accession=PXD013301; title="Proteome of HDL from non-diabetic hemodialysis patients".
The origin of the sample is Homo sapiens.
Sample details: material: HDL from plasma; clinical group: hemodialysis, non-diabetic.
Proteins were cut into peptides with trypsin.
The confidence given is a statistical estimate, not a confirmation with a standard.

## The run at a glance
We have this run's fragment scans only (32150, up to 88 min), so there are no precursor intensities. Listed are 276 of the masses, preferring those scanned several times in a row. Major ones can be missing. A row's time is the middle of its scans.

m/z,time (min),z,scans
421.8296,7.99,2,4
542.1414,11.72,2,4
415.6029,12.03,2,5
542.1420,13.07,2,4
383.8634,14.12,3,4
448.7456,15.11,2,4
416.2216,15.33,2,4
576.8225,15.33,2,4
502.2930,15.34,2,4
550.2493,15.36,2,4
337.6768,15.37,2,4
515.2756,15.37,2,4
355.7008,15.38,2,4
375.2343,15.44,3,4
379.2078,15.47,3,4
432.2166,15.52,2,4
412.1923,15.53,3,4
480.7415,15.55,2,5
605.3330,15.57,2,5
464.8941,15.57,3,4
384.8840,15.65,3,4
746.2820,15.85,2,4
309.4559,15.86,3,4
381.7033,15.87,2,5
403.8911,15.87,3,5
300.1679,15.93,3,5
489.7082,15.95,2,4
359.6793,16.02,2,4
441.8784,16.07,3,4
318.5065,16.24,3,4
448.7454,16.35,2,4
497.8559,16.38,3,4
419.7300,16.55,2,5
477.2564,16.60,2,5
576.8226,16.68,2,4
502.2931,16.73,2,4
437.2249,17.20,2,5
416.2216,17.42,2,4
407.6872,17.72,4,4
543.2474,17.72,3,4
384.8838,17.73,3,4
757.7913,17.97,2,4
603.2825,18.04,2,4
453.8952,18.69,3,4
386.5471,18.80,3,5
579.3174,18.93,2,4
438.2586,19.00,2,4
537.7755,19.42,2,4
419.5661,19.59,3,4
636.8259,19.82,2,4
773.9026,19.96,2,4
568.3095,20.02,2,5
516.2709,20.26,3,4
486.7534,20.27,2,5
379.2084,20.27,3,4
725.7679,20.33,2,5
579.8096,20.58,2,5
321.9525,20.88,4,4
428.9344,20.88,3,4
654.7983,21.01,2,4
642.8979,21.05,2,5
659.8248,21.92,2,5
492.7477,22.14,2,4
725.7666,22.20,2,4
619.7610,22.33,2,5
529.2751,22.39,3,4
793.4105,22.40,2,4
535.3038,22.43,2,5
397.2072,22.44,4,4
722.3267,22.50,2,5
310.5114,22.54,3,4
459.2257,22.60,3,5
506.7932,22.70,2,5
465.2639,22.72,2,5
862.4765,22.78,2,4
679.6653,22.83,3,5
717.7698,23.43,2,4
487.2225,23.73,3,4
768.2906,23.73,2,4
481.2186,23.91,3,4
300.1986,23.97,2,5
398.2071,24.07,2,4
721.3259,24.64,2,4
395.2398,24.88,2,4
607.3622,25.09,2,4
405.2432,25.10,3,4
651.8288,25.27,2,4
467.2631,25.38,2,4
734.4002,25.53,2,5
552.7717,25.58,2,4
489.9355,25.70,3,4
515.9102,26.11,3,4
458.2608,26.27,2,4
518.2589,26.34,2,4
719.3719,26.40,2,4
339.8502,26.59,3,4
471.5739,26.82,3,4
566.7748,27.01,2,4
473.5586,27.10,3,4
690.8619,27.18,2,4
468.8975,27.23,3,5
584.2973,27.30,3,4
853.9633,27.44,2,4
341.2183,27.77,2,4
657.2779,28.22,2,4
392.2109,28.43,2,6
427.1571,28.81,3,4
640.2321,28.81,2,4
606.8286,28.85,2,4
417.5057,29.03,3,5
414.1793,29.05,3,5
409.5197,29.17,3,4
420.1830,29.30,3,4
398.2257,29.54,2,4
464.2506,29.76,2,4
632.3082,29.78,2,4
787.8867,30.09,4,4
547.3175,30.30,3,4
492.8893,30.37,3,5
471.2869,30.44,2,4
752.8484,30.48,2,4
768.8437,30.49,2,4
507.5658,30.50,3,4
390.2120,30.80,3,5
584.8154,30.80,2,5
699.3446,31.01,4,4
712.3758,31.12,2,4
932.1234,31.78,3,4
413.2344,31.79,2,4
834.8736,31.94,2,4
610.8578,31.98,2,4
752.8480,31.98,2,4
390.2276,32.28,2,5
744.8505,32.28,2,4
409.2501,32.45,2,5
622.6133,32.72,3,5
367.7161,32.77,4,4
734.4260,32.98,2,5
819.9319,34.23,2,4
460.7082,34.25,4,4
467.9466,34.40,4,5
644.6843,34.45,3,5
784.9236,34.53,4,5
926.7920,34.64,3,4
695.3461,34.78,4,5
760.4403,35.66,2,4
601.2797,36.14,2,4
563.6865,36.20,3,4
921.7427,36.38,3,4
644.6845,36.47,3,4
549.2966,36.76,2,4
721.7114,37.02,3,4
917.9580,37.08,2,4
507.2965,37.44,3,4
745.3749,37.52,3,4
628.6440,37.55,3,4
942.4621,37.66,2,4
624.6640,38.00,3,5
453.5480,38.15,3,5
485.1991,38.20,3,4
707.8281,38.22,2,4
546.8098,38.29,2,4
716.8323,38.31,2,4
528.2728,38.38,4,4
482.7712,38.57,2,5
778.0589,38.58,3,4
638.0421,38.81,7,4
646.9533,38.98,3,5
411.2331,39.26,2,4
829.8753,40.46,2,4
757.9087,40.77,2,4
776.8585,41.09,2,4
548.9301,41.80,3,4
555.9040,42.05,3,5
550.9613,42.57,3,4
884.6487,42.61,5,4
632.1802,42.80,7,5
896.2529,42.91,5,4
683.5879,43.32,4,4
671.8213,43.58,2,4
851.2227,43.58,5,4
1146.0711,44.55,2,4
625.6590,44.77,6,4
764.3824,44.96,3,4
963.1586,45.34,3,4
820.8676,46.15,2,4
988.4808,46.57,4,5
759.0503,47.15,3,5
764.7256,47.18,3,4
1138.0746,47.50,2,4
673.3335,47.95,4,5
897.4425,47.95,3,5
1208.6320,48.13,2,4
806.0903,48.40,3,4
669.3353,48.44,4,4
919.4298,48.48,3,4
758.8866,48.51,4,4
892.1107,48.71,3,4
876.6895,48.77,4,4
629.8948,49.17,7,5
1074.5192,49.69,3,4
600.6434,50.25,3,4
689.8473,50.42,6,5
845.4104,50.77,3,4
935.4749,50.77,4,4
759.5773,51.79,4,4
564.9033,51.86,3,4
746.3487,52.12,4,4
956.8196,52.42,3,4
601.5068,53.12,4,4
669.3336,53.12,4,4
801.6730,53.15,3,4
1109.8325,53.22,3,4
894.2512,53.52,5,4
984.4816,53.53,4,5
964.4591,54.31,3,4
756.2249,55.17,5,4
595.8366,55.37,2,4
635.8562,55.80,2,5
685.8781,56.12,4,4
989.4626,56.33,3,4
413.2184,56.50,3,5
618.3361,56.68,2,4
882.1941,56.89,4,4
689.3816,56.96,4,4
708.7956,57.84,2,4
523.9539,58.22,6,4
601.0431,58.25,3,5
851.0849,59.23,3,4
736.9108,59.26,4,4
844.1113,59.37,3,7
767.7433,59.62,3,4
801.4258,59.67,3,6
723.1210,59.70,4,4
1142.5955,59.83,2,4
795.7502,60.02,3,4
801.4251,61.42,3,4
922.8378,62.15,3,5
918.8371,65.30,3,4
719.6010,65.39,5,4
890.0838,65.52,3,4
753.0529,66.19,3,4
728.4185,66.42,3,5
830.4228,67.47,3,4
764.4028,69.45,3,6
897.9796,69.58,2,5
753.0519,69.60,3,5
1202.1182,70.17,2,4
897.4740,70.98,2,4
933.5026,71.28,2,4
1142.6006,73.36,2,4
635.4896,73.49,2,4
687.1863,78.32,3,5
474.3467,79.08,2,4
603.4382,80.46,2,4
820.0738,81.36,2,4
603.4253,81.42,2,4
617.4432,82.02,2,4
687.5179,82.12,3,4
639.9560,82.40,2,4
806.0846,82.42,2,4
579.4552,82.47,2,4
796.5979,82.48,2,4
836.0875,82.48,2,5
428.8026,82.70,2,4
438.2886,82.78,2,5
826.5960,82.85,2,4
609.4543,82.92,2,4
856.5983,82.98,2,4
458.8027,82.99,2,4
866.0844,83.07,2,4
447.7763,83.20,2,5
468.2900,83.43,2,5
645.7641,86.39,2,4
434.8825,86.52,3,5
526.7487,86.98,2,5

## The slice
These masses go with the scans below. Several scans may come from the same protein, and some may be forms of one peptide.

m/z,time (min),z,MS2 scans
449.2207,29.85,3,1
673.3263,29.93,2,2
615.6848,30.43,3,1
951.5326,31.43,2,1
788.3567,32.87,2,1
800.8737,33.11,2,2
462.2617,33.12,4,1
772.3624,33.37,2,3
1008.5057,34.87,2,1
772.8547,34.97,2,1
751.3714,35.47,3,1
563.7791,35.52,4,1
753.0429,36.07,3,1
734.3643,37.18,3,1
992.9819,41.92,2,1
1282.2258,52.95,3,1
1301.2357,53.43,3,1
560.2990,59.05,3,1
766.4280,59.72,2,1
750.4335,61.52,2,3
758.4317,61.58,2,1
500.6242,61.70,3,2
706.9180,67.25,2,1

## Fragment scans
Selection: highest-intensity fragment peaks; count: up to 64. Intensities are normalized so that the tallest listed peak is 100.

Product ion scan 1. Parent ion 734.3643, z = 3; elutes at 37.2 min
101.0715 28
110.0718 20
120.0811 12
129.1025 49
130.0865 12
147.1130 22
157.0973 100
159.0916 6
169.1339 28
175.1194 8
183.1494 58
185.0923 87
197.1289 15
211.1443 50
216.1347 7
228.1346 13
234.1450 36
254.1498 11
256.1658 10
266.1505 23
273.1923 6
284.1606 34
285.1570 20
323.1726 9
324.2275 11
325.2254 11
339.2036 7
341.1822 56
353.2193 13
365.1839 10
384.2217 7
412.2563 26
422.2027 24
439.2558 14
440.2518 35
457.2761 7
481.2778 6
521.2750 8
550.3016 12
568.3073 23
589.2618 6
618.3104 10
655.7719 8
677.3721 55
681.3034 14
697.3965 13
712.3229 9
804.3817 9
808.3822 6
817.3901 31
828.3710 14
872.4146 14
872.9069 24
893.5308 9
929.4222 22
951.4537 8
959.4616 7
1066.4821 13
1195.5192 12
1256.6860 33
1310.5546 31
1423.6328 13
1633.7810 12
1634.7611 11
Top candidate: SPVGVQPILN[Deamidated]EHTFC[Carbamidomethyl]VGMSK
Estimated confidence: high
Protein: Haptoglobin-related protein (HPR, P00739)
Ions assigned: 101.07 (immonium Q); 110.07 (immonium H); 120.08 (immonium F); 129.10 (y1-H2O); 130.09 (y1-NH3); 147.11 (y1); 157.10 (a2); 169.13 (internal PV-CO); 183.15 (internal PI-CO); 185.09 (b2); 197.13 (internal PV); 211.14 (internal PI); 216.13 (y2-H2O); 228.13 (internal VQ); 234.15 (y2); 254.15 (internal PVG); 256.17 (a3); 266.15 (b3-H2O); 284.16 (b3); 285.16 (internal GVQ); 323.17 (b4-H2O); 324.23 (internal PIL); 339.20 (internal QPI); 341.18 (b4); 353.22 (internal PVGV); 365.18 (y3); 384.22 (internal VGVQ); 412.26 (a5); 422.20 (y4); 439.26 (internal PILN[Deamidated]); 440.25 (b5); 481.28 (internal PVGVQ); 521.28 (y5); 550.30 (b6-H2O); 568.31 (b6); 589.26 (y10-H2O²⁺); 655.77 (y11²⁺); 681.30 (y6); 712.32 (y12²⁺); 808.38 (y14-H2O²⁺); 817.39 (y14²⁺); 828.37 (y7); 872.41 (y15-H2O²⁺); 872.91 (y15-NH3²⁺); 929.42 (y8); 959.46 (y17²⁺); 1066.48 (y9); 1195.52 (y10); 1310.55 (y11); 1423.63 (y12); 1633.78 (y14)

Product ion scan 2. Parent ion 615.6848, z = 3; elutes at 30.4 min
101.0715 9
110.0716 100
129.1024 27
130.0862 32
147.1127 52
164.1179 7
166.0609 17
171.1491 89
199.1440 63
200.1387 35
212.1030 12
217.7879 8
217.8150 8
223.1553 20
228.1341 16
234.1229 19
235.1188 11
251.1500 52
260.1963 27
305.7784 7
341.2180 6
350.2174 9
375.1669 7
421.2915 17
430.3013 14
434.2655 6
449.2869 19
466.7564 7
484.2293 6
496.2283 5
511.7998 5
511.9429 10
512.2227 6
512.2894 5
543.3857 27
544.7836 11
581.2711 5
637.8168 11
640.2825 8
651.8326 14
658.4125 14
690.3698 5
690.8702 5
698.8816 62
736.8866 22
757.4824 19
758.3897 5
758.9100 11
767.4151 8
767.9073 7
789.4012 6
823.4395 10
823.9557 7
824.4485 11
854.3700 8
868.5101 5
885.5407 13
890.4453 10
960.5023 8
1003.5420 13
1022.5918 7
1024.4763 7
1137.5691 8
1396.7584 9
Top candidate: VVLHPNYHQVDIGLIK
Estimated confidence: high
Protein: Haptoglobin-related protein (HPR, P00739)
Ions assigned: 101.07 (immonium Q); 110.07 (immonium H); 129.10 (y1-H2O); 130.09 (y1-NH3); 147.11 (y1); 171.15 (a2); 199.14 (b2); 200.14 (internal QV-CO); 212.10 (internal PN); 223.16 (internal LH-CO); 228.13 (internal QV); 235.12 (internal HP); 251.15 (internal LH); 260.20 (y2); 350.22 (internal VLH); 375.17 (internal PNY); 421.29 (a4); 430.30 (y4); 434.27 (y8-H2O²⁺); 449.29 (b4); 511.80 (y9²⁺); 511.94 (y13³⁺); 512.22 (internal HPNY); 543.39 (y5); 544.78 (b9²⁺); 640.28 (internal PNYHQ); 651.83 (b11²⁺); 658.41 (y6); 690.37 (y12-NH3²⁺); 690.87 (y12-NH3²⁺ M+1); 698.88 (y12²⁺); 736.89 (b13²⁺); 757.48 (y7); 767.42 (y13²⁺); 823.44 (b7); 823.96 (y14²⁺); 868.51 (y8-NH3); 885.54 (y8); 960.50 (b8); 1022.59 (y9); 1396.76 (y12)

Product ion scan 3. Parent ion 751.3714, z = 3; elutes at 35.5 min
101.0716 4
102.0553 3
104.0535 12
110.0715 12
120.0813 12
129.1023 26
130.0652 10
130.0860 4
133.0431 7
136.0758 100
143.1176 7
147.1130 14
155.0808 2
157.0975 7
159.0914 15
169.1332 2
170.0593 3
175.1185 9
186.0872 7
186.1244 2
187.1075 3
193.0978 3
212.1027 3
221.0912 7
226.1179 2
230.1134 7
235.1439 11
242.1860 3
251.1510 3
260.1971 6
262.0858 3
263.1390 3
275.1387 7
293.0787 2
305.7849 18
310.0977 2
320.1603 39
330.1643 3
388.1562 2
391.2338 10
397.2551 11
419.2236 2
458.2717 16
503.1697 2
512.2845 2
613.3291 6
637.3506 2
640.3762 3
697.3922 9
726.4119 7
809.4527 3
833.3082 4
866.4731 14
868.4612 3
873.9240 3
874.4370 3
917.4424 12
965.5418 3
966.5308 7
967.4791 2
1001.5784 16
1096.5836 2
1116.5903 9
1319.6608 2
Top candidate: VGYVSGWGQSDN[Deamidated]FKLTDHLK
Estimated confidence: fairly high
Protein: Haptoglobin-related protein (HPR, P00739)
Ions assigned: 101.07 (immonium Q); 110.07 (immonium H); 120.08 (immonium F); 129.10 (a2); 130.09 (y1-NH3); 136.08 (immonium Y); 147.11 (y1); 157.10 (b2); 159.09 (immonium W); 186.09 (internal GQ); 187.11 (internal VS); 193.10 (internal GY-CO); 221.09 (internal GY); 235.14 (internal YV-CO); 242.19 (y2-H2O); 251.15 (internal HL); 260.20 (y2); 263.14 (internal YV); 320.16 (b3); 330.16 (internal LTD); 391.23 (a4); 397.26 (y3); 419.22 (b4); 512.28 (y4); 613.33 (y5); 726.41 (y6); 873.92 (y15²⁺); 917.44 (y16²⁺); 1001.58 (y8)

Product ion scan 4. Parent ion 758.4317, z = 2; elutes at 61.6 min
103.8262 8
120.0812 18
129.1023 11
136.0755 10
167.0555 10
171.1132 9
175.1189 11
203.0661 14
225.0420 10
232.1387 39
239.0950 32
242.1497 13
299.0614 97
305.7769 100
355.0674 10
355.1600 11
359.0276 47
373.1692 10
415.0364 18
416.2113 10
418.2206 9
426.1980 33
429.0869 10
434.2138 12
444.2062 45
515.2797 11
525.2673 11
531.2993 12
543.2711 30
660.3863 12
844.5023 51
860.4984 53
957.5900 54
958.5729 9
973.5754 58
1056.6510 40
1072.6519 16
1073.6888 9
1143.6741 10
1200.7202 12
Top candidate: SDLGAVISLLLW[Oxidation]GR
Estimated confidence: low
Protein: Haptoglobin-related protein (HPR, P00739), if the peptide is right
Ions assigned: 175.12 (y1); 203.07 (b2); 232.14 (y2); 242.15 (internal LGA); 355.16 (b4-H2O); 373.17 (b4); 416.21 (a5); 426.20 (b5-H2O); 434.21 (y3); 444.21 (b5); 515.28 (a6); 525.27 (b6-H2O); 543.27 (b6); 660.39 (y5); 860.50 (y7); 973.58 (y8); 1072.65 (y9); 1143.67 (y10); 1200.72 (y11)

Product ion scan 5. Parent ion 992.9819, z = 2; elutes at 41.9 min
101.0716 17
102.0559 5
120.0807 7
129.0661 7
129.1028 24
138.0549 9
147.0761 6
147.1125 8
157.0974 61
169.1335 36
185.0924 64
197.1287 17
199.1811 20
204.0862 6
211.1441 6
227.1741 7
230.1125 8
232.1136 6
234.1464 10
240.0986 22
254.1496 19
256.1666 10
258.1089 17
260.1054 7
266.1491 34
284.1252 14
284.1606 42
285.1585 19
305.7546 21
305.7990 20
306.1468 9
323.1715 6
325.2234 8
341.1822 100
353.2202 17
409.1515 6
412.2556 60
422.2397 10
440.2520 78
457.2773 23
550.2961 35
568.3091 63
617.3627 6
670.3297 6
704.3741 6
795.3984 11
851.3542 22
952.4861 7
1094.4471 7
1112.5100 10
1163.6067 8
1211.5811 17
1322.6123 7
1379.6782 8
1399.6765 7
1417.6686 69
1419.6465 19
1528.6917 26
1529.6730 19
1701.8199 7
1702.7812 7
Compared with scan 1, the neutral mass is about 216.12 Da lighter. Shared peaks include scan 1's b2, b3, b4, b5 and b6. Shifted by that mass: that scan's y11 to 1094.45 (y9 here), y14 to 1417.67 (y12 here).
Top candidate: SPVGVQPILNEHTFC[Carbamidomethyl]VGM
Estimated confidence: fairly high
Protein: Haptoglobin-related protein (HPR, P00739)
Ions assigned: 101.07 (immonium Q); 102.06 (immonium E); 120.08 (immonium F); 157.10 (a2); 169.13 (internal PV-CO); 185.09 (b2); 197.13 (internal PV); 199.18 (internal IL-CO); 211.14 (internal PI); 227.17 (internal IL); 232.11 (internal C[Carbamidomethyl]V-CO); 254.15 (internal PVG); 256.17 (a3); 260.11 (internal C[Carbamidomethyl]V); 266.15 (b3-H2O); 284.16 (b3); 285.16 (internal GVQ); 306.15 (y3); 323.17 (b4-H2O); 341.18 (b4); 353.22 (internal PVGV); 409.15 (internal TFC[Carbamidomethyl]); 412.26 (a5); 422.24 (b5-H2O); 440.25 (b5); 550.30 (b6-H2O); 568.31 (b6); 704.37 (internal PILNEH); 851.35 (y7); 1094.45 (y9); 1417.67 (y12); 1528.69 (y13-NH3); 1701.82 (y15)

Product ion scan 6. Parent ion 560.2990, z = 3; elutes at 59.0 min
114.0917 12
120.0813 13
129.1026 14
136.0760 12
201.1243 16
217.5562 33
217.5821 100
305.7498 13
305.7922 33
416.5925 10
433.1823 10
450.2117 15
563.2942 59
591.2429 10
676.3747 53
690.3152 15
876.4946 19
Top candidate: M[Oxidation]SDLGAVISLLLW[Dioxidation]GR
Estimated confidence: low
Protein: Haptoglobin-related protein (HPR, P00739), if the peptide is right
Ions assigned: 201.12 (internal IS); 433.18 (y3-NH3); 450.21 (y3); 563.29 (y4); 591.24 (b6); 676.37 (y5); 690.32 (b7); 876.49 (y7)

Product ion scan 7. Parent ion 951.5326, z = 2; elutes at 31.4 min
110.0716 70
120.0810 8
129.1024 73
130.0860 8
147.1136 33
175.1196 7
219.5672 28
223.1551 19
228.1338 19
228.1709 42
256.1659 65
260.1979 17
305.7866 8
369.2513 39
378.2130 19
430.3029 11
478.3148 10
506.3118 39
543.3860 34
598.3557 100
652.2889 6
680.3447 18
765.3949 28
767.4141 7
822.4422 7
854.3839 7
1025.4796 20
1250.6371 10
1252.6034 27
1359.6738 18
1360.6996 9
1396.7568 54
Compared with scan 2, the neutral mass is about 57.02 Da heavier. Shared peaks include scan 2's y1, y2, y4, y5, y12 and y13²⁺. Shifted by that mass, divided by the ion's charge: that scan's b2 to 256.17, b4 to 506.31, b11²⁺ to 680.34, b13²⁺ to 765.39.
Top candidate: [Carbamidomethyl]-VVLHPNYHQVDIGLIK
Estimated confidence: medium
Protein: Haptoglobin-related protein (HPR, P00739), if the peptide is right
Ions assigned: 110.07 (immonium H); 129.10 (a1); 130.09 (y1-NH3); 147.11 (y1); 228.13 (internal QV); 228.17 (a2); 256.17 (b2); 260.20 (y2); 369.25 (b3); 430.30 (y4); 478.31 (a4); 506.31 (b4); 543.39 (y5); 680.34 (b11²⁺); 765.39 (b13²⁺); 767.41 (y13²⁺); 1359.67 (b11); 1396.76 (y12)

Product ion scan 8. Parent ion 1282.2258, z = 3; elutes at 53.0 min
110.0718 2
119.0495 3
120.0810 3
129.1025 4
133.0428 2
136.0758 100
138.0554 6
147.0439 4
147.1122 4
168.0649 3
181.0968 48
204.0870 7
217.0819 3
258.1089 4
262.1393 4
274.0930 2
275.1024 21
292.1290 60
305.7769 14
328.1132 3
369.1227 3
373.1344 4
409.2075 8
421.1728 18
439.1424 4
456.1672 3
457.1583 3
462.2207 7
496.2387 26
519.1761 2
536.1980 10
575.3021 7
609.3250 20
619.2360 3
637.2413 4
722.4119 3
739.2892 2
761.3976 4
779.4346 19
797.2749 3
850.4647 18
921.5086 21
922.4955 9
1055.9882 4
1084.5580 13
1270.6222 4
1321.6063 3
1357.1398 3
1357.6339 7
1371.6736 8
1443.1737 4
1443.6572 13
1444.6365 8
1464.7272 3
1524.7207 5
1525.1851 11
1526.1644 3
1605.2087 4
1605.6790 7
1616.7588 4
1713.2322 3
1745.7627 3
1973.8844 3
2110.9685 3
Top candidate: YQEDTC[Carbamidomethyl]YGDAGSAFAVHDLEEDTWYAAGILSFDK
Estimated confidence: high
Protein: Haptoglobin-related protein (HPR, P00739)
Ions assigned: 110.07 (immonium H); 120.08 (immonium F); 129.10 (y1-H2O); 133.04 (immonium C(cam)); 136.08 (immonium Y); 147.11 (y1); 217.08 (internal DT); 258.11 (internal QE); 262.14 (y2); 275.10 (b2-NH3); 292.13 (b2); 373.13 (internal QED); 409.21 (y3); 421.17 (b3); 496.24 (y4); 519.18 (b4-NH3); 536.20 (b4); 609.33 (y5); 619.24 (b5-H2O); 637.24 (b5); 722.41 (y6); 779.43 (y7); 797.27 (b6); 850.46 (y8); 921.51 (y9); 1084.56 (y10); 1270.62 (y11); 1321.61 (y24²⁺); 1357.14 (y25²⁺); 1357.63 (y25²⁺ M+1); 1371.67 (y12); 1443.17 (y27²⁺); 1524.72 (y28²⁺)

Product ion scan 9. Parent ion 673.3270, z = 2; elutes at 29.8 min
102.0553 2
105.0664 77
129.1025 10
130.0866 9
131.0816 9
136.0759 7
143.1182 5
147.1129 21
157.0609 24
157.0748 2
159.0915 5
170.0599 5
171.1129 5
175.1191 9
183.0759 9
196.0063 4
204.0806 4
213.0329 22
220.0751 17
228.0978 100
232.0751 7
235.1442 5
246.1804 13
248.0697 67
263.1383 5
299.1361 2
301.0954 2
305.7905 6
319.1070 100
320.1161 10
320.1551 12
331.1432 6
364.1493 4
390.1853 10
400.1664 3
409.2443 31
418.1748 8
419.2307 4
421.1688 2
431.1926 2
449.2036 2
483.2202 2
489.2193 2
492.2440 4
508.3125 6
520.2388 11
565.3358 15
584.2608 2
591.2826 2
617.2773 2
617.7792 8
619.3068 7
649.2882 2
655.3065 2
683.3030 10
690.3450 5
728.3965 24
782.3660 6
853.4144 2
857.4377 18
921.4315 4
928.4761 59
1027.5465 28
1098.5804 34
Top candidate: SC[Carbamidomethyl]AVAEYGVYVK
Estimated confidence: high
Protein: Haptoglobin-related protein (HPR, P00739) (or a close relative)
Ions assigned: 102.06 (immonium E); 129.10 (y1-H2O); 130.09 (y1-NH3); 136.08 (immonium Y); 143.12 (internal AV-CO); 147.11 (y1); 171.11 (internal AV); 204.08 (internal C[Carbamidomethyl]A-CO); 220.08 (a2); 232.08 (internal C[Carbamidomethyl]A); 235.14 (internal VY-CO); 246.18 (y2); 248.07 (b2); 263.14 (internal VY); 301.10 (b3-H2O); 319.11 (b3); 331.14 (internal C[Carbamidomethyl]AV); 364.15 (internal AEY); 400.17 (b4-H2O); 409.24 (y3); 418.17 (b4); 419.23 (internal GVYV); 421.17 (internal AEYG); 449.20 (internal EYGV); 483.22 (internal YGVY); 508.31 (y4); 565.34 (y5); 728.40 (y6); 857.44 (y7); 928.48 (y8); 1027.55 (y9); 1098.58 (y10)

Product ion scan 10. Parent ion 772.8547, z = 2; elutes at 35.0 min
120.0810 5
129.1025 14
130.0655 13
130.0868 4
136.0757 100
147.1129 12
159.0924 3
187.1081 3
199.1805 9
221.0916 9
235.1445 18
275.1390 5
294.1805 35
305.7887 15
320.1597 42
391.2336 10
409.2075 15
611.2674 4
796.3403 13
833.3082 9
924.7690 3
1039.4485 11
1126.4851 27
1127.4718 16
Relative to scan 3, the neutral mass is about 707.40 Da lighter. Shared peaks include scan 3's b3 and y1. Moved by the same mass: scan 3's y8 to 294.18 (y2 here).
Top candidate: VGYVSGWGQSDN[Deamidated]FK
Estimated confidence: high
Protein: Haptoglobin-related protein (HPR, P00739)
Ions assigned: 120.08 (immonium F); 129.10 (a2); 130.09 (y1-NH3); 136.08 (immonium Y); 147.11 (y1); 159.09 (immonium W); 187.11 (internal VS); 221.09 (internal GY); 294.18 (y2); 320.16 (b3); 409.21 (y3); 611.27 (y5); 796.34 (y7); 1039.45 (y9); 1126.49 (y10)

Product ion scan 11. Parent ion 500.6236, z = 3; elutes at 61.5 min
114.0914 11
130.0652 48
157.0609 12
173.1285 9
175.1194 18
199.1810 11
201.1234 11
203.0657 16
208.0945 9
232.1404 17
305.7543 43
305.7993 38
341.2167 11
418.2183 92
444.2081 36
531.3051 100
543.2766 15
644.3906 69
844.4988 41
Top candidate: SDLGAVISLLLWGR
Estimated confidence: high
Protein: Haptoglobin-related protein (HPR, P00739)
Ions assigned: 173.13 (internal IS-CO); 175.12 (y1); 201.12 (internal IS); 203.07 (b2); 232.14 (y2); 341.22 (internal LGAV); 418.22 (y3); 444.21 (b5); 531.31 (y4); 543.28 (b6); 644.39 (y5); 844.50 (y7)

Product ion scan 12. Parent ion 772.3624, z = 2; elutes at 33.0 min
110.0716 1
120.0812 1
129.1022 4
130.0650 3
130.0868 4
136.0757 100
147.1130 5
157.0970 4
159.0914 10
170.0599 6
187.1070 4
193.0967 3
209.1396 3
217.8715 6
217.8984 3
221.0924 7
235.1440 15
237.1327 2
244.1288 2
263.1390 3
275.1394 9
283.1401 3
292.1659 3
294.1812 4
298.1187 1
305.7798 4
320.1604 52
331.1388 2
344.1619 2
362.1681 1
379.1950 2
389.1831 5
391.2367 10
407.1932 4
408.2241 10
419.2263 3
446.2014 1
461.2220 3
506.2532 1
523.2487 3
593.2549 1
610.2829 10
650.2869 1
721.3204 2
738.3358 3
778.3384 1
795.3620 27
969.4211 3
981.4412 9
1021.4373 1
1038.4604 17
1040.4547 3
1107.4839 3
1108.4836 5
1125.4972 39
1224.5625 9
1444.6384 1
Relative to scan 10, the neutral mass is about 0.98 Da lighter. Recurring here: that scan's b3, y1 and y2. Shifted by that mass: that scan's y3 to 408.22, y5 to 610.28, y7 to 795.36, y9 to 1038.46, y10 to 1125.50.
Top candidate: VGYVSGWGQSDNFK
Estimated confidence: high
Protein: Haptoglobin-related protein (HPR, P00739)
Ions assigned: 120.08 (immonium F); 129.10 (a2); 130.09 (y1-NH3); 136.08 (immonium Y); 147.11 (y1); 157.10 (b2); 159.09 (immonium W); 187.11 (internal VS); 193.10 (internal GY-CO); 221.09 (internal GY); 235.14 (internal YV-CO); 244.13 (internal VSG); 263.14 (internal YV); 292.17 (a3); 294.18 (y2); 320.16 (b3); 331.14 (internal SGW); 389.18 (y7-H2O²⁺); 391.24 (a4); 407.19 (internal GYVS); 408.22 (y3); 419.23 (b4); 523.25 (y4); 593.25 (y5-NH3); 610.28 (y5); 721.32 (y6-NH3); 738.34 (y6); 778.34 (y7-NH3); 795.36 (y7); 981.44 (y8); 1021.44 (y9-NH3); 1038.46 (y9); 1107.48 (y10-H2O); 1125.50 (y10); 1224.56 (y11); 1444.64 (y13)

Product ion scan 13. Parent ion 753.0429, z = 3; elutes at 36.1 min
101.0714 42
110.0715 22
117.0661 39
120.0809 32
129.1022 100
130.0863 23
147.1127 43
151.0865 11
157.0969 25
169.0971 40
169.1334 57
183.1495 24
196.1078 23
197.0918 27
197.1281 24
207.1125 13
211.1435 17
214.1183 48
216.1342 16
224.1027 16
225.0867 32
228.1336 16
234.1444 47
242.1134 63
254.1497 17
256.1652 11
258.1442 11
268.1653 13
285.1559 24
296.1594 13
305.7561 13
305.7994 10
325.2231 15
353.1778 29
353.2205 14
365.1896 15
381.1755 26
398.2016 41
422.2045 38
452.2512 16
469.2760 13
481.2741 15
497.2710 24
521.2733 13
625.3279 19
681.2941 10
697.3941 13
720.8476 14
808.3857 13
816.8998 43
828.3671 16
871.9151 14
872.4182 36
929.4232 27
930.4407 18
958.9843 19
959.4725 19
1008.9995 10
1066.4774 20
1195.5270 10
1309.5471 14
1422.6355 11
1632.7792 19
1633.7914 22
Compared with scan 1, the neutral mass is about 56.04 Da heavier. Recurring here: scan 1's y3, y4, y5, y6, y7, y8, y9 and y10.
Top candidate: [Carbamidomethyl]-SPVGVQPILNEHTFC[Carbamidomethyl]VGMSK
Estimated confidence: medium
Protein: Haptoglobin-related protein (HPR, P00739), if the peptide is right
Ions assigned: 101.07 (immonium Q); 110.07 (immonium H); 117.07 (a1); 120.08 (immonium F); 129.10 (y1-H2O); 130.09 (y1-NH3); 147.11 (y1); 157.10 (internal VG); 169.13 (internal PV-CO); 183.15 (internal PI-CO); 197.13 (internal PV); 211.14 (internal PI); 214.12 (a2); 216.13 (y2-H2O); 224.10 (b2-H2O); 228.13 (internal VQ); 234.14 (y2); 242.11 (b2); 254.15 (internal PVG); 256.17 (internal VGV); 285.16 (internal GVQ); 365.19 (y3); 398.20 (b4); 422.20 (y4); 469.28 (a5); 481.27 (internal PVGVQ); 497.27 (b5); 521.27 (y5); 625.33 (b6); 681.29 (y6); 808.39 (y14-NH3²⁺); 816.90 (y14²⁺); 828.37 (y7); 871.92 (y15-H2O²⁺); 872.42 (y15-NH3²⁺); 929.42 (y8); 958.98 (y17²⁺); 1066.48 (y9); 1195.53 (y10); 1309.55 (y11); 1422.64 (y12); 1632.78 (y14); 1633.79 (y14 M+1)

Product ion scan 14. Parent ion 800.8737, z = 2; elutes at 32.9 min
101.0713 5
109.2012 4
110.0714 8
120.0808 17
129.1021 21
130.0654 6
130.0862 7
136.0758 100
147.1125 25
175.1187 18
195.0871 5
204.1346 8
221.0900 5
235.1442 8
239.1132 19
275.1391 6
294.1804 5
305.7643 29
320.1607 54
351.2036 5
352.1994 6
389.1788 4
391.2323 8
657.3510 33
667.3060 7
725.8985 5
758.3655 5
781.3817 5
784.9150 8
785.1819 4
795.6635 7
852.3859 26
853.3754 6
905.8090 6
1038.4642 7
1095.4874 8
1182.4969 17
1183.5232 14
Against scan 12, this peptide measures about 57.02 Da heavier. The peaks in common include scan 12's b3, y1 and y2. Moved by the same mass: scan 12's y5 to 667.31, y7 to 852.39, y8 to 1038.46, y9 to 1095.49.
Top candidate: VGYVSGWGQSD[Carbamidomethyl]NFK
Estimated confidence: medium
Protein: Haptoglobin-related protein (HPR, P00739), if the peptide is right
Ions assigned: 101.07 (immonium Q); 120.08 (immonium F); 129.10 (a2); 130.09 (y1-NH3); 136.08 (immonium Y); 147.11 (y1); 221.09 (internal GY); 294.18 (y2); 320.16 (b3); 667.31 (y5); 852.39 (y7); 1038.46 (y8); 1095.49 (y9)

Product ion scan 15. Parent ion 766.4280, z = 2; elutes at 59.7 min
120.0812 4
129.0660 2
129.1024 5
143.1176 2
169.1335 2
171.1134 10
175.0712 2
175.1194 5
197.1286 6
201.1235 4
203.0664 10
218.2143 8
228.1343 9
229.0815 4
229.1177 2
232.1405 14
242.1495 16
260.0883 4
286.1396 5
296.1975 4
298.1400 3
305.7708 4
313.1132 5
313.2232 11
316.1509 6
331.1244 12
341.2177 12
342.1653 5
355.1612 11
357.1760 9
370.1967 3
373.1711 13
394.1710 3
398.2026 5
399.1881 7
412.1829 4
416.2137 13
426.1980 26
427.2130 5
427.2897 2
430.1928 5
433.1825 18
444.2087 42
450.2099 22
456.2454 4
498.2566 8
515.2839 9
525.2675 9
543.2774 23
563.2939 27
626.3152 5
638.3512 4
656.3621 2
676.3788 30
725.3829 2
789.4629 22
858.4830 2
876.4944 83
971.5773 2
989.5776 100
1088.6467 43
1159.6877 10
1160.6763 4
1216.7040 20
Compared with scan 11, the neutral mass is about 31.99 Da heavier. Shared peaks include scan 11's b2, b5, b6, y1 and y2. Shifted by that mass: scan 11's y3 to 450.21, y4 to 563.29, y5 to 676.38, y7 to 876.49.
Top candidate: SDLGAVISLLLW[Dioxidation]GR
Estimated confidence: fairly high
Protein: Haptoglobin-related protein (HPR, P00739)
Ions assigned: 129.07 (internal GA); 143.12 (internal LG-CO); 171.11 (internal LG); 175.07 (a2); 175.12 (y1); 201.12 (internal IS); 203.07 (b2); 228.13 (internal GAV); 229.12 (internal DL); 232.14 (y2); 242.15 (internal LGA); 286.14 (internal DLG); 298.14 (b3-H2O); 316.15 (b3); 341.22 (internal LGAV); 355.16 (b4-H2O); 357.18 (internal DLGA); 373.17 (b4); 416.21 (a5); 426.20 (b5-H2O); 427.29 (internal ISLL); 433.18 (y3-NH3); 444.21 (b5); 450.21 (y3); 515.28 (a6); 525.27 (b6-H2O); 543.28 (b6); 563.29 (y4); 638.35 (b7-H2O); 656.36 (b7); 676.38 (y5); 725.38 (b8-H2O); 789.46 (y6); 858.48 (y7-H2O); 876.49 (y7); 989.58 (y8); 1088.65 (y9); 1159.69 (y10); 1216.70 (y11)

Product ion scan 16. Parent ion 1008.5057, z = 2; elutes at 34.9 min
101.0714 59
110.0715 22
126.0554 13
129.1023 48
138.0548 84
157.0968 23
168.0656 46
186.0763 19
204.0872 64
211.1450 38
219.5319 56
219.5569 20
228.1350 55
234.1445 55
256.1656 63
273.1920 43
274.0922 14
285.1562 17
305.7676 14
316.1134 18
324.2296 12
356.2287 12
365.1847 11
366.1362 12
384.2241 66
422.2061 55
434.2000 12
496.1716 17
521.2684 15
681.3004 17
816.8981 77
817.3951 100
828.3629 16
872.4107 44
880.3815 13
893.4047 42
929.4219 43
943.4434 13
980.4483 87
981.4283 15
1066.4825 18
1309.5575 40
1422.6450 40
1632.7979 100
Relative to scan 1, this peptide measures about 185.07 Da lighter. Recurring here: scan 1's y2, y3, y4, y5, y6, y7, y8 and y9.
Top candidate: VGVQPILNEHTFC[Carbamidomethyl]VGMSK
Estimated confidence: high
Protein: Haptoglobin-related protein (HPR, P00739)
Ions assigned: 101.07 (immonium Q); 110.07 (immonium H); 129.10 (a2); 157.10 (b2); 211.15 (internal PI); 228.14 (internal VQ); 234.14 (y2); 256.17 (b3); 285.16 (internal GVQ); 324.23 (internal PIL); 356.23 (a4); 365.18 (y3); 384.22 (b4); 422.21 (y4); 521.27 (y5); 681.30 (y6); 816.90 (y14²⁺); 817.40 (y14²⁺ M+1); 828.36 (y7); 872.41 (y15-NH3²⁺); 929.42 (y8); 1066.48 (y9); 1309.56 (y11); 1422.65 (y12); 1632.80 (y14)

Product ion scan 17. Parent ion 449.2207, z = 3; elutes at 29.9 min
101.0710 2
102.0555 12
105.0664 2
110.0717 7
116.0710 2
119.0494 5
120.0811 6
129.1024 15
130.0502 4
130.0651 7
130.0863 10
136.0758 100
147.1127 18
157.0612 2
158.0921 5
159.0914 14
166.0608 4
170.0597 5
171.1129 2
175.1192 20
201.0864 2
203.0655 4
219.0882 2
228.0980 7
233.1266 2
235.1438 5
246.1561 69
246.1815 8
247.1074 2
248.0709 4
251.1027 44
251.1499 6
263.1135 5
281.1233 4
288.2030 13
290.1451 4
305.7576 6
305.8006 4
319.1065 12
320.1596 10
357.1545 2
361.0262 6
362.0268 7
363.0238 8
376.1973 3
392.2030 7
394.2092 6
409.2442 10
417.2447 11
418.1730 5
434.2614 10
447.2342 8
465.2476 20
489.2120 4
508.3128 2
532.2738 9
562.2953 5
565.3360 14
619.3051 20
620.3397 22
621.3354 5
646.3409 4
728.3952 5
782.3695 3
Same neutral mass as scan 9, in a different charge state and at about the same time. The peaks in common include that scan's b3, b4, y1, y2, y3, y4, y5 and y6.
Top candidate: SC[Carbamidomethyl]AVAEYGVYVK
Estimated confidence: high
Protein: Haptoglobin-related protein (HPR, P00739) (or a close relative)
Ions assigned: 102.06 (immonium E); 129.10 (y1-H2O); 130.09 (y1-NH3); 136.08 (immonium Y); 147.11 (y1); 246.18 (y2); 248.07 (b2); 319.11 (b3); 320.16 (internal YGV); 409.24 (y3); 418.17 (b4); 489.21 (b5); 508.31 (y4); 565.34 (y5); 728.40 (y6)

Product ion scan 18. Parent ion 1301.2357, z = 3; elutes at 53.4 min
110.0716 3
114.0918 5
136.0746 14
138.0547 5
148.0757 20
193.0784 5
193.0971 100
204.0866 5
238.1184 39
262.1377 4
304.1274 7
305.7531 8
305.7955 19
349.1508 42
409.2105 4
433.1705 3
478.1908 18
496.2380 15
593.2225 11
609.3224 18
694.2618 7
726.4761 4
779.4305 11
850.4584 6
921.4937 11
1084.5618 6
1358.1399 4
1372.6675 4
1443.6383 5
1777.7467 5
Top candidate: [Carbamidomethyl]-YQEDTC[Carbamidomethyl]YGDAGSAFAVHDLEEDTWYAAGILSFDK
Estimated confidence: low
Protein: Haptoglobin-related protein (HPR, P00739), if the peptide is right
Ions assigned: 110.07 (immonium H); 136.07 (immonium Y); 193.10 (a1); 262.14 (y2); 349.15 (b2); 409.21 (y3); 478.19 (b3); 496.24 (y4); 593.22 (b4); 609.32 (y5); 694.26 (b5); 779.43 (y7); 850.46 (y8); 921.49 (y9); 1084.56 (y10)

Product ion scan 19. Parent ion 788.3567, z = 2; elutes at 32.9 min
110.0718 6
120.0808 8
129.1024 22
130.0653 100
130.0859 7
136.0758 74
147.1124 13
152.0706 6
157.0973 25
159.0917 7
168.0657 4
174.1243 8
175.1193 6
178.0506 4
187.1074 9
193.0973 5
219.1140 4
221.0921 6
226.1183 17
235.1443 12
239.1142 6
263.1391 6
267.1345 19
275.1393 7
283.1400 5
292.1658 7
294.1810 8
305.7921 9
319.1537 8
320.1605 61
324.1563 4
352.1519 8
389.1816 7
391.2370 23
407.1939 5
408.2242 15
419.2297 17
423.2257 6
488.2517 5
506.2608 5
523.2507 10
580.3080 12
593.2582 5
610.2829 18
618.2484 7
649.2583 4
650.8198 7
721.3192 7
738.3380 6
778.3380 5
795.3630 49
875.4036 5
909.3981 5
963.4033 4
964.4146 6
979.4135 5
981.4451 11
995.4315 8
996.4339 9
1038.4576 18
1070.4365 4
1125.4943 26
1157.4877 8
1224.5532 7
Top candidate: VGYVSGW[Dioxidation]GQSDNFK
Estimated confidence: low
Protein: Haptoglobin-related protein (HPR, P00739), if the peptide is right
Ions assigned: 120.08 (immonium F); 129.10 (a2); 130.09 (y1-NH3); 136.08 (immonium Y); 147.11 (y1); 157.10 (b2); 159.09 (immonium W); 187.11 (internal VS); 193.10 (internal GY-CO); 221.09 (internal GY); 235.14 (internal YV-CO); 263.14 (internal YV); 292.17 (a3); 294.18 (y2); 320.16 (b3); 389.18 (y7-H2O²⁺); 391.24 (a4); 407.19 (internal GYVS); 408.22 (y3); 419.23 (b4); 488.25 (b5-H2O); 506.26 (b5); 523.25 (y4); 593.26 (y5-NH3); 610.28 (y5); 721.32 (y6-NH3); 738.34 (y6); 778.34 (y7-NH3); 795.36 (y7); 1157.49 (y10)

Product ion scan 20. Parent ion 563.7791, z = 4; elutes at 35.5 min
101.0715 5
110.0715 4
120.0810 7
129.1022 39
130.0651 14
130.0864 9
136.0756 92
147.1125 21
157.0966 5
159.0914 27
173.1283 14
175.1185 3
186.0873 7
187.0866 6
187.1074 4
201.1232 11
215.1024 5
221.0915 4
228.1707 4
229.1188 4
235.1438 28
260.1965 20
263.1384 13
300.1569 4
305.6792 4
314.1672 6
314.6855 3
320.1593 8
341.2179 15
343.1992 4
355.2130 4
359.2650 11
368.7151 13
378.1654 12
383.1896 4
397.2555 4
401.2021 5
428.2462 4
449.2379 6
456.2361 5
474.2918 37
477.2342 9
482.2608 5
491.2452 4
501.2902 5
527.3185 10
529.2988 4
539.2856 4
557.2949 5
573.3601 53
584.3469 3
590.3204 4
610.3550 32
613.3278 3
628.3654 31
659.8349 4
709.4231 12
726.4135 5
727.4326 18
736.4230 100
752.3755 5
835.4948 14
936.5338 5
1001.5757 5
Same neutral mass as scan 3, in a different charge state and at about the same time. Recurring here: scan 3's b2, b3, y1, y2, y3, y5, y6 and y8.
Top candidate: VGYVSGWGQSDN[Deamidated]FKLTDHLK
Estimated confidence: fairly high
Protein: Haptoglobin-related protein (HPR, P00739)
Ions assigned: 101.07 (immonium Q); 110.07 (immonium H); 120.08 (immonium F); 129.10 (a2); 130.09 (y1-NH3); 136.08 (immonium Y); 147.11 (y1); 157.10 (b2); 159.09 (immonium W); 260.20 (y2); 320.16 (b3); 397.26 (y3); 501.29 (y8²⁺); 613.33 (y5); 659.83 (y11²⁺); 726.41 (y6); 752.38 (y13²⁺); 1001.58 (y8)

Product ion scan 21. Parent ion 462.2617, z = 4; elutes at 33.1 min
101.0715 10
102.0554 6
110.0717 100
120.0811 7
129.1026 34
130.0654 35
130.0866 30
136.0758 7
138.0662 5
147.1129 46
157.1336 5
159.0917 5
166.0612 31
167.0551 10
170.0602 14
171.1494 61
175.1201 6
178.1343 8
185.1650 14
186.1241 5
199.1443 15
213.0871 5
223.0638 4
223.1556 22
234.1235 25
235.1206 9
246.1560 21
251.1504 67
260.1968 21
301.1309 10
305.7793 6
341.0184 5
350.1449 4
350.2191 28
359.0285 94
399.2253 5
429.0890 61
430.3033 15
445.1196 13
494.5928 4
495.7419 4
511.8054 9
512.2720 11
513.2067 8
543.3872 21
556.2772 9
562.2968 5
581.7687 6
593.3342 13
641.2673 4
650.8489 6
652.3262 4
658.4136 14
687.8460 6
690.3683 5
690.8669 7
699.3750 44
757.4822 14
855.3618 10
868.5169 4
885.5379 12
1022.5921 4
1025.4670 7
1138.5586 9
Relative to scan 2, this peptide measures about 0.99 Da heavier. The peaks in common include scan 2's y2, y4, y5, y6, y7, y8, y9 and y9²⁺. Shifted by that mass, divided by the ion's charge: scan 2's b11²⁺ to 652.33, y12²⁺ to 699.38, y13³⁺ to 512.27.
Top candidate: VVLHPN[Deamidated]YHQVDIGLIK
Estimated confidence: high
Protein: Haptoglobin-related protein (HPR, P00739)
Ions assigned: 101.07 (immonium Q); 110.07 (immonium H); 129.10 (y1-H2O); 130.09 (y1-NH3); 136.08 (immonium Y); 147.11 (y1); 171.15 (a2); 199.14 (b2); 213.09 (internal PN[Deamidated]); 223.16 (internal LH-CO); 235.12 (internal HP); 251.15 (internal LH); 260.20 (y2); 301.13 (internal YH); 350.14 (internal HPN[Deamidated]); 350.22 (internal VLH); 399.23 (internal DIGL); 430.30 (y4); 511.81 (y9²⁺); 512.27 (y13³⁺); 513.21 (internal HPN[Deamidated]Y); 543.39 (y5); 593.33 (y10²⁺); 641.27 (internal PN[Deamidated]YHQ); 650.85 (y11²⁺); 652.33 (b11²⁺); 658.41 (y6); 690.37 (y12-H2O²⁺); 690.87 (y12-NH3²⁺); 699.38 (y12²⁺); 757.48 (y7); 868.52 (y8-NH3); 885.54 (y8); 1022.59 (y9)

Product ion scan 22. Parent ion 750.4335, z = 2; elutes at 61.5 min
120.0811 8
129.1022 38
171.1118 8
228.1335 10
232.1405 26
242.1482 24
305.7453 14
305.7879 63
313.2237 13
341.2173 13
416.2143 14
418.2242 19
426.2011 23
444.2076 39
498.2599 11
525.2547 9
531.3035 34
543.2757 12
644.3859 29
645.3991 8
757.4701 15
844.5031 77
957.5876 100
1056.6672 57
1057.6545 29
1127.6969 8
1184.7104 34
The same neutral mass as scan 11, in a different charge state and at about the same time. The peaks in common include that scan's b5, b6, y2, y3, y4, y5 and y7.
Top candidate: SDLGAVISLLLWGR
Estimated confidence: high
Protein: Haptoglobin-related protein (HPR, P00739)
Ions assigned: 171.11 (internal LG); 228.13 (internal GAV); 232.14 (y2); 242.15 (internal LGA); 341.22 (internal LGAV); 416.21 (a5); 418.22 (y3); 426.20 (b5-H2O); 444.21 (b5); 531.30 (y4); 543.28 (b6); 644.39 (y5); 757.47 (y6); 844.50 (y7); 957.59 (y8); 1056.67 (y9); 1127.70 (y10); 1184.71 (y11)

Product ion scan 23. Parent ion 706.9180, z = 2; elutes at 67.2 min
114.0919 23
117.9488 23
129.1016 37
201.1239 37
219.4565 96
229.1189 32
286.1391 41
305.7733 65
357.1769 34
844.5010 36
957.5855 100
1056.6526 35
Against scan 22, the neutral mass is about 87.03 Da lighter. Recurring here: scan 22's y7, y8 and y9. Moved by the same mass: that scan's b5 to 357.18 (b4 here).
Top candidate: DLGAVISLLLWGR
Estimated confidence: fairly high
Protein: Haptoglobin-related protein (HPR, P00739)
Ions assigned: 201.12 (a2); 229.12 (b2); 286.14 (b3); 357.18 (b4); 844.50 (y7); 957.59 (y8); 1056.65 (y9)

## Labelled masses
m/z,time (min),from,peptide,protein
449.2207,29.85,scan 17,SC[Carbamidomethyl]AVAEYGVYVK,HPR (or a close relative)
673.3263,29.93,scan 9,SC[Carbamidomethyl]AVAEYGVYVK,HPR (or a close relative)
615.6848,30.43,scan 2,VVLHPNYHQVDIGLIK,HPR
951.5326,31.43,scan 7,[Carbamidomethyl]-VVLHPNYHQVDIGLIK (uncertain),"HPR, if the peptide is right"
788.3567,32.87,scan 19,VGYVSGW[Dioxidation]GQSDNFK (only a guess),"HPR, if the peptide is right"
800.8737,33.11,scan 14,VGYVSGWGQSD[Carbamidomethyl]NFK (uncertain),"HPR, if the peptide is right"
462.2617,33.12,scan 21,VVLHPN[Deamidated]YHQVDIGLIK,HPR
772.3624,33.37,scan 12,VGYVSGWGQSDNFK,HPR
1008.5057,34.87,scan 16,VGVQPILNEHTFC[Carbamidomethyl]VGMSK,HPR
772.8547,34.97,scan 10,VGYVSGWGQSDN[Deamidated]FK,HPR
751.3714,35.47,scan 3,VGYVSGWGQSDN[Deamidated]FKLTDHLK,HPR
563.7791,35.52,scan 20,VGYVSGWGQSDN[Deamidated]FKLTDHLK,HPR
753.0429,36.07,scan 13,[Carbamidomethyl]-SPVGVQPILNEHTFC[Carbamidomethyl]VGMSK (uncertain),"HPR, if the peptide is right"
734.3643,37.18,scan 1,SPVGVQPILN[Deamidated]EHTFC[Carbamidomethyl]VGMSK,HPR
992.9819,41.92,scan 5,SPVGVQPILNEHTFC[Carbamidomethyl]VGM,HPR
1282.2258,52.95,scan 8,YQEDTC[Carbamidomethyl]YGDAGSAFAVHDLEEDTWYAAGILSFDK,HPR
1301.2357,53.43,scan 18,[Carbamidomethyl]-YQEDTC[Carbamidomethyl]YGDAGSAFAVHDLEEDTWYAAGILSFDK (only a guess),"HPR, if the peptide is right"
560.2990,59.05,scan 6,M[Oxidation]SDLGAVISLLLW[Dioxidation]GR (only a guess),"HPR, if the peptide is right"
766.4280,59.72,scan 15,SDLGAVISLLLW[Dioxidation]GR,HPR
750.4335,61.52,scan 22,SDLGAVISLLLWGR,HPR
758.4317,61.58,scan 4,SDLGAVISLLLW[Oxidation]GR (uncertain),"HPR, if the peptide is right"
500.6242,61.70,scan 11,SDLGAVISLLLWGR,HPR
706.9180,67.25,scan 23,DLGAVISLLLWGR,HPR

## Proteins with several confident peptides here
- Scans 1, 2, 3, 5, 8, 9, 10, 11, 12, 15, 16, 17, 20, 21, 22 and 23: 10 peptides of Haptoglobin-related protein (HPR, P00739). These scans cover residues 2-15, 178-193, 220-239 and 268-333 of its 348 residues. 1 of the peptides could also come from a close relative. Scans 4, 6, 7, 13, 14, 18 and 19 may belong here too.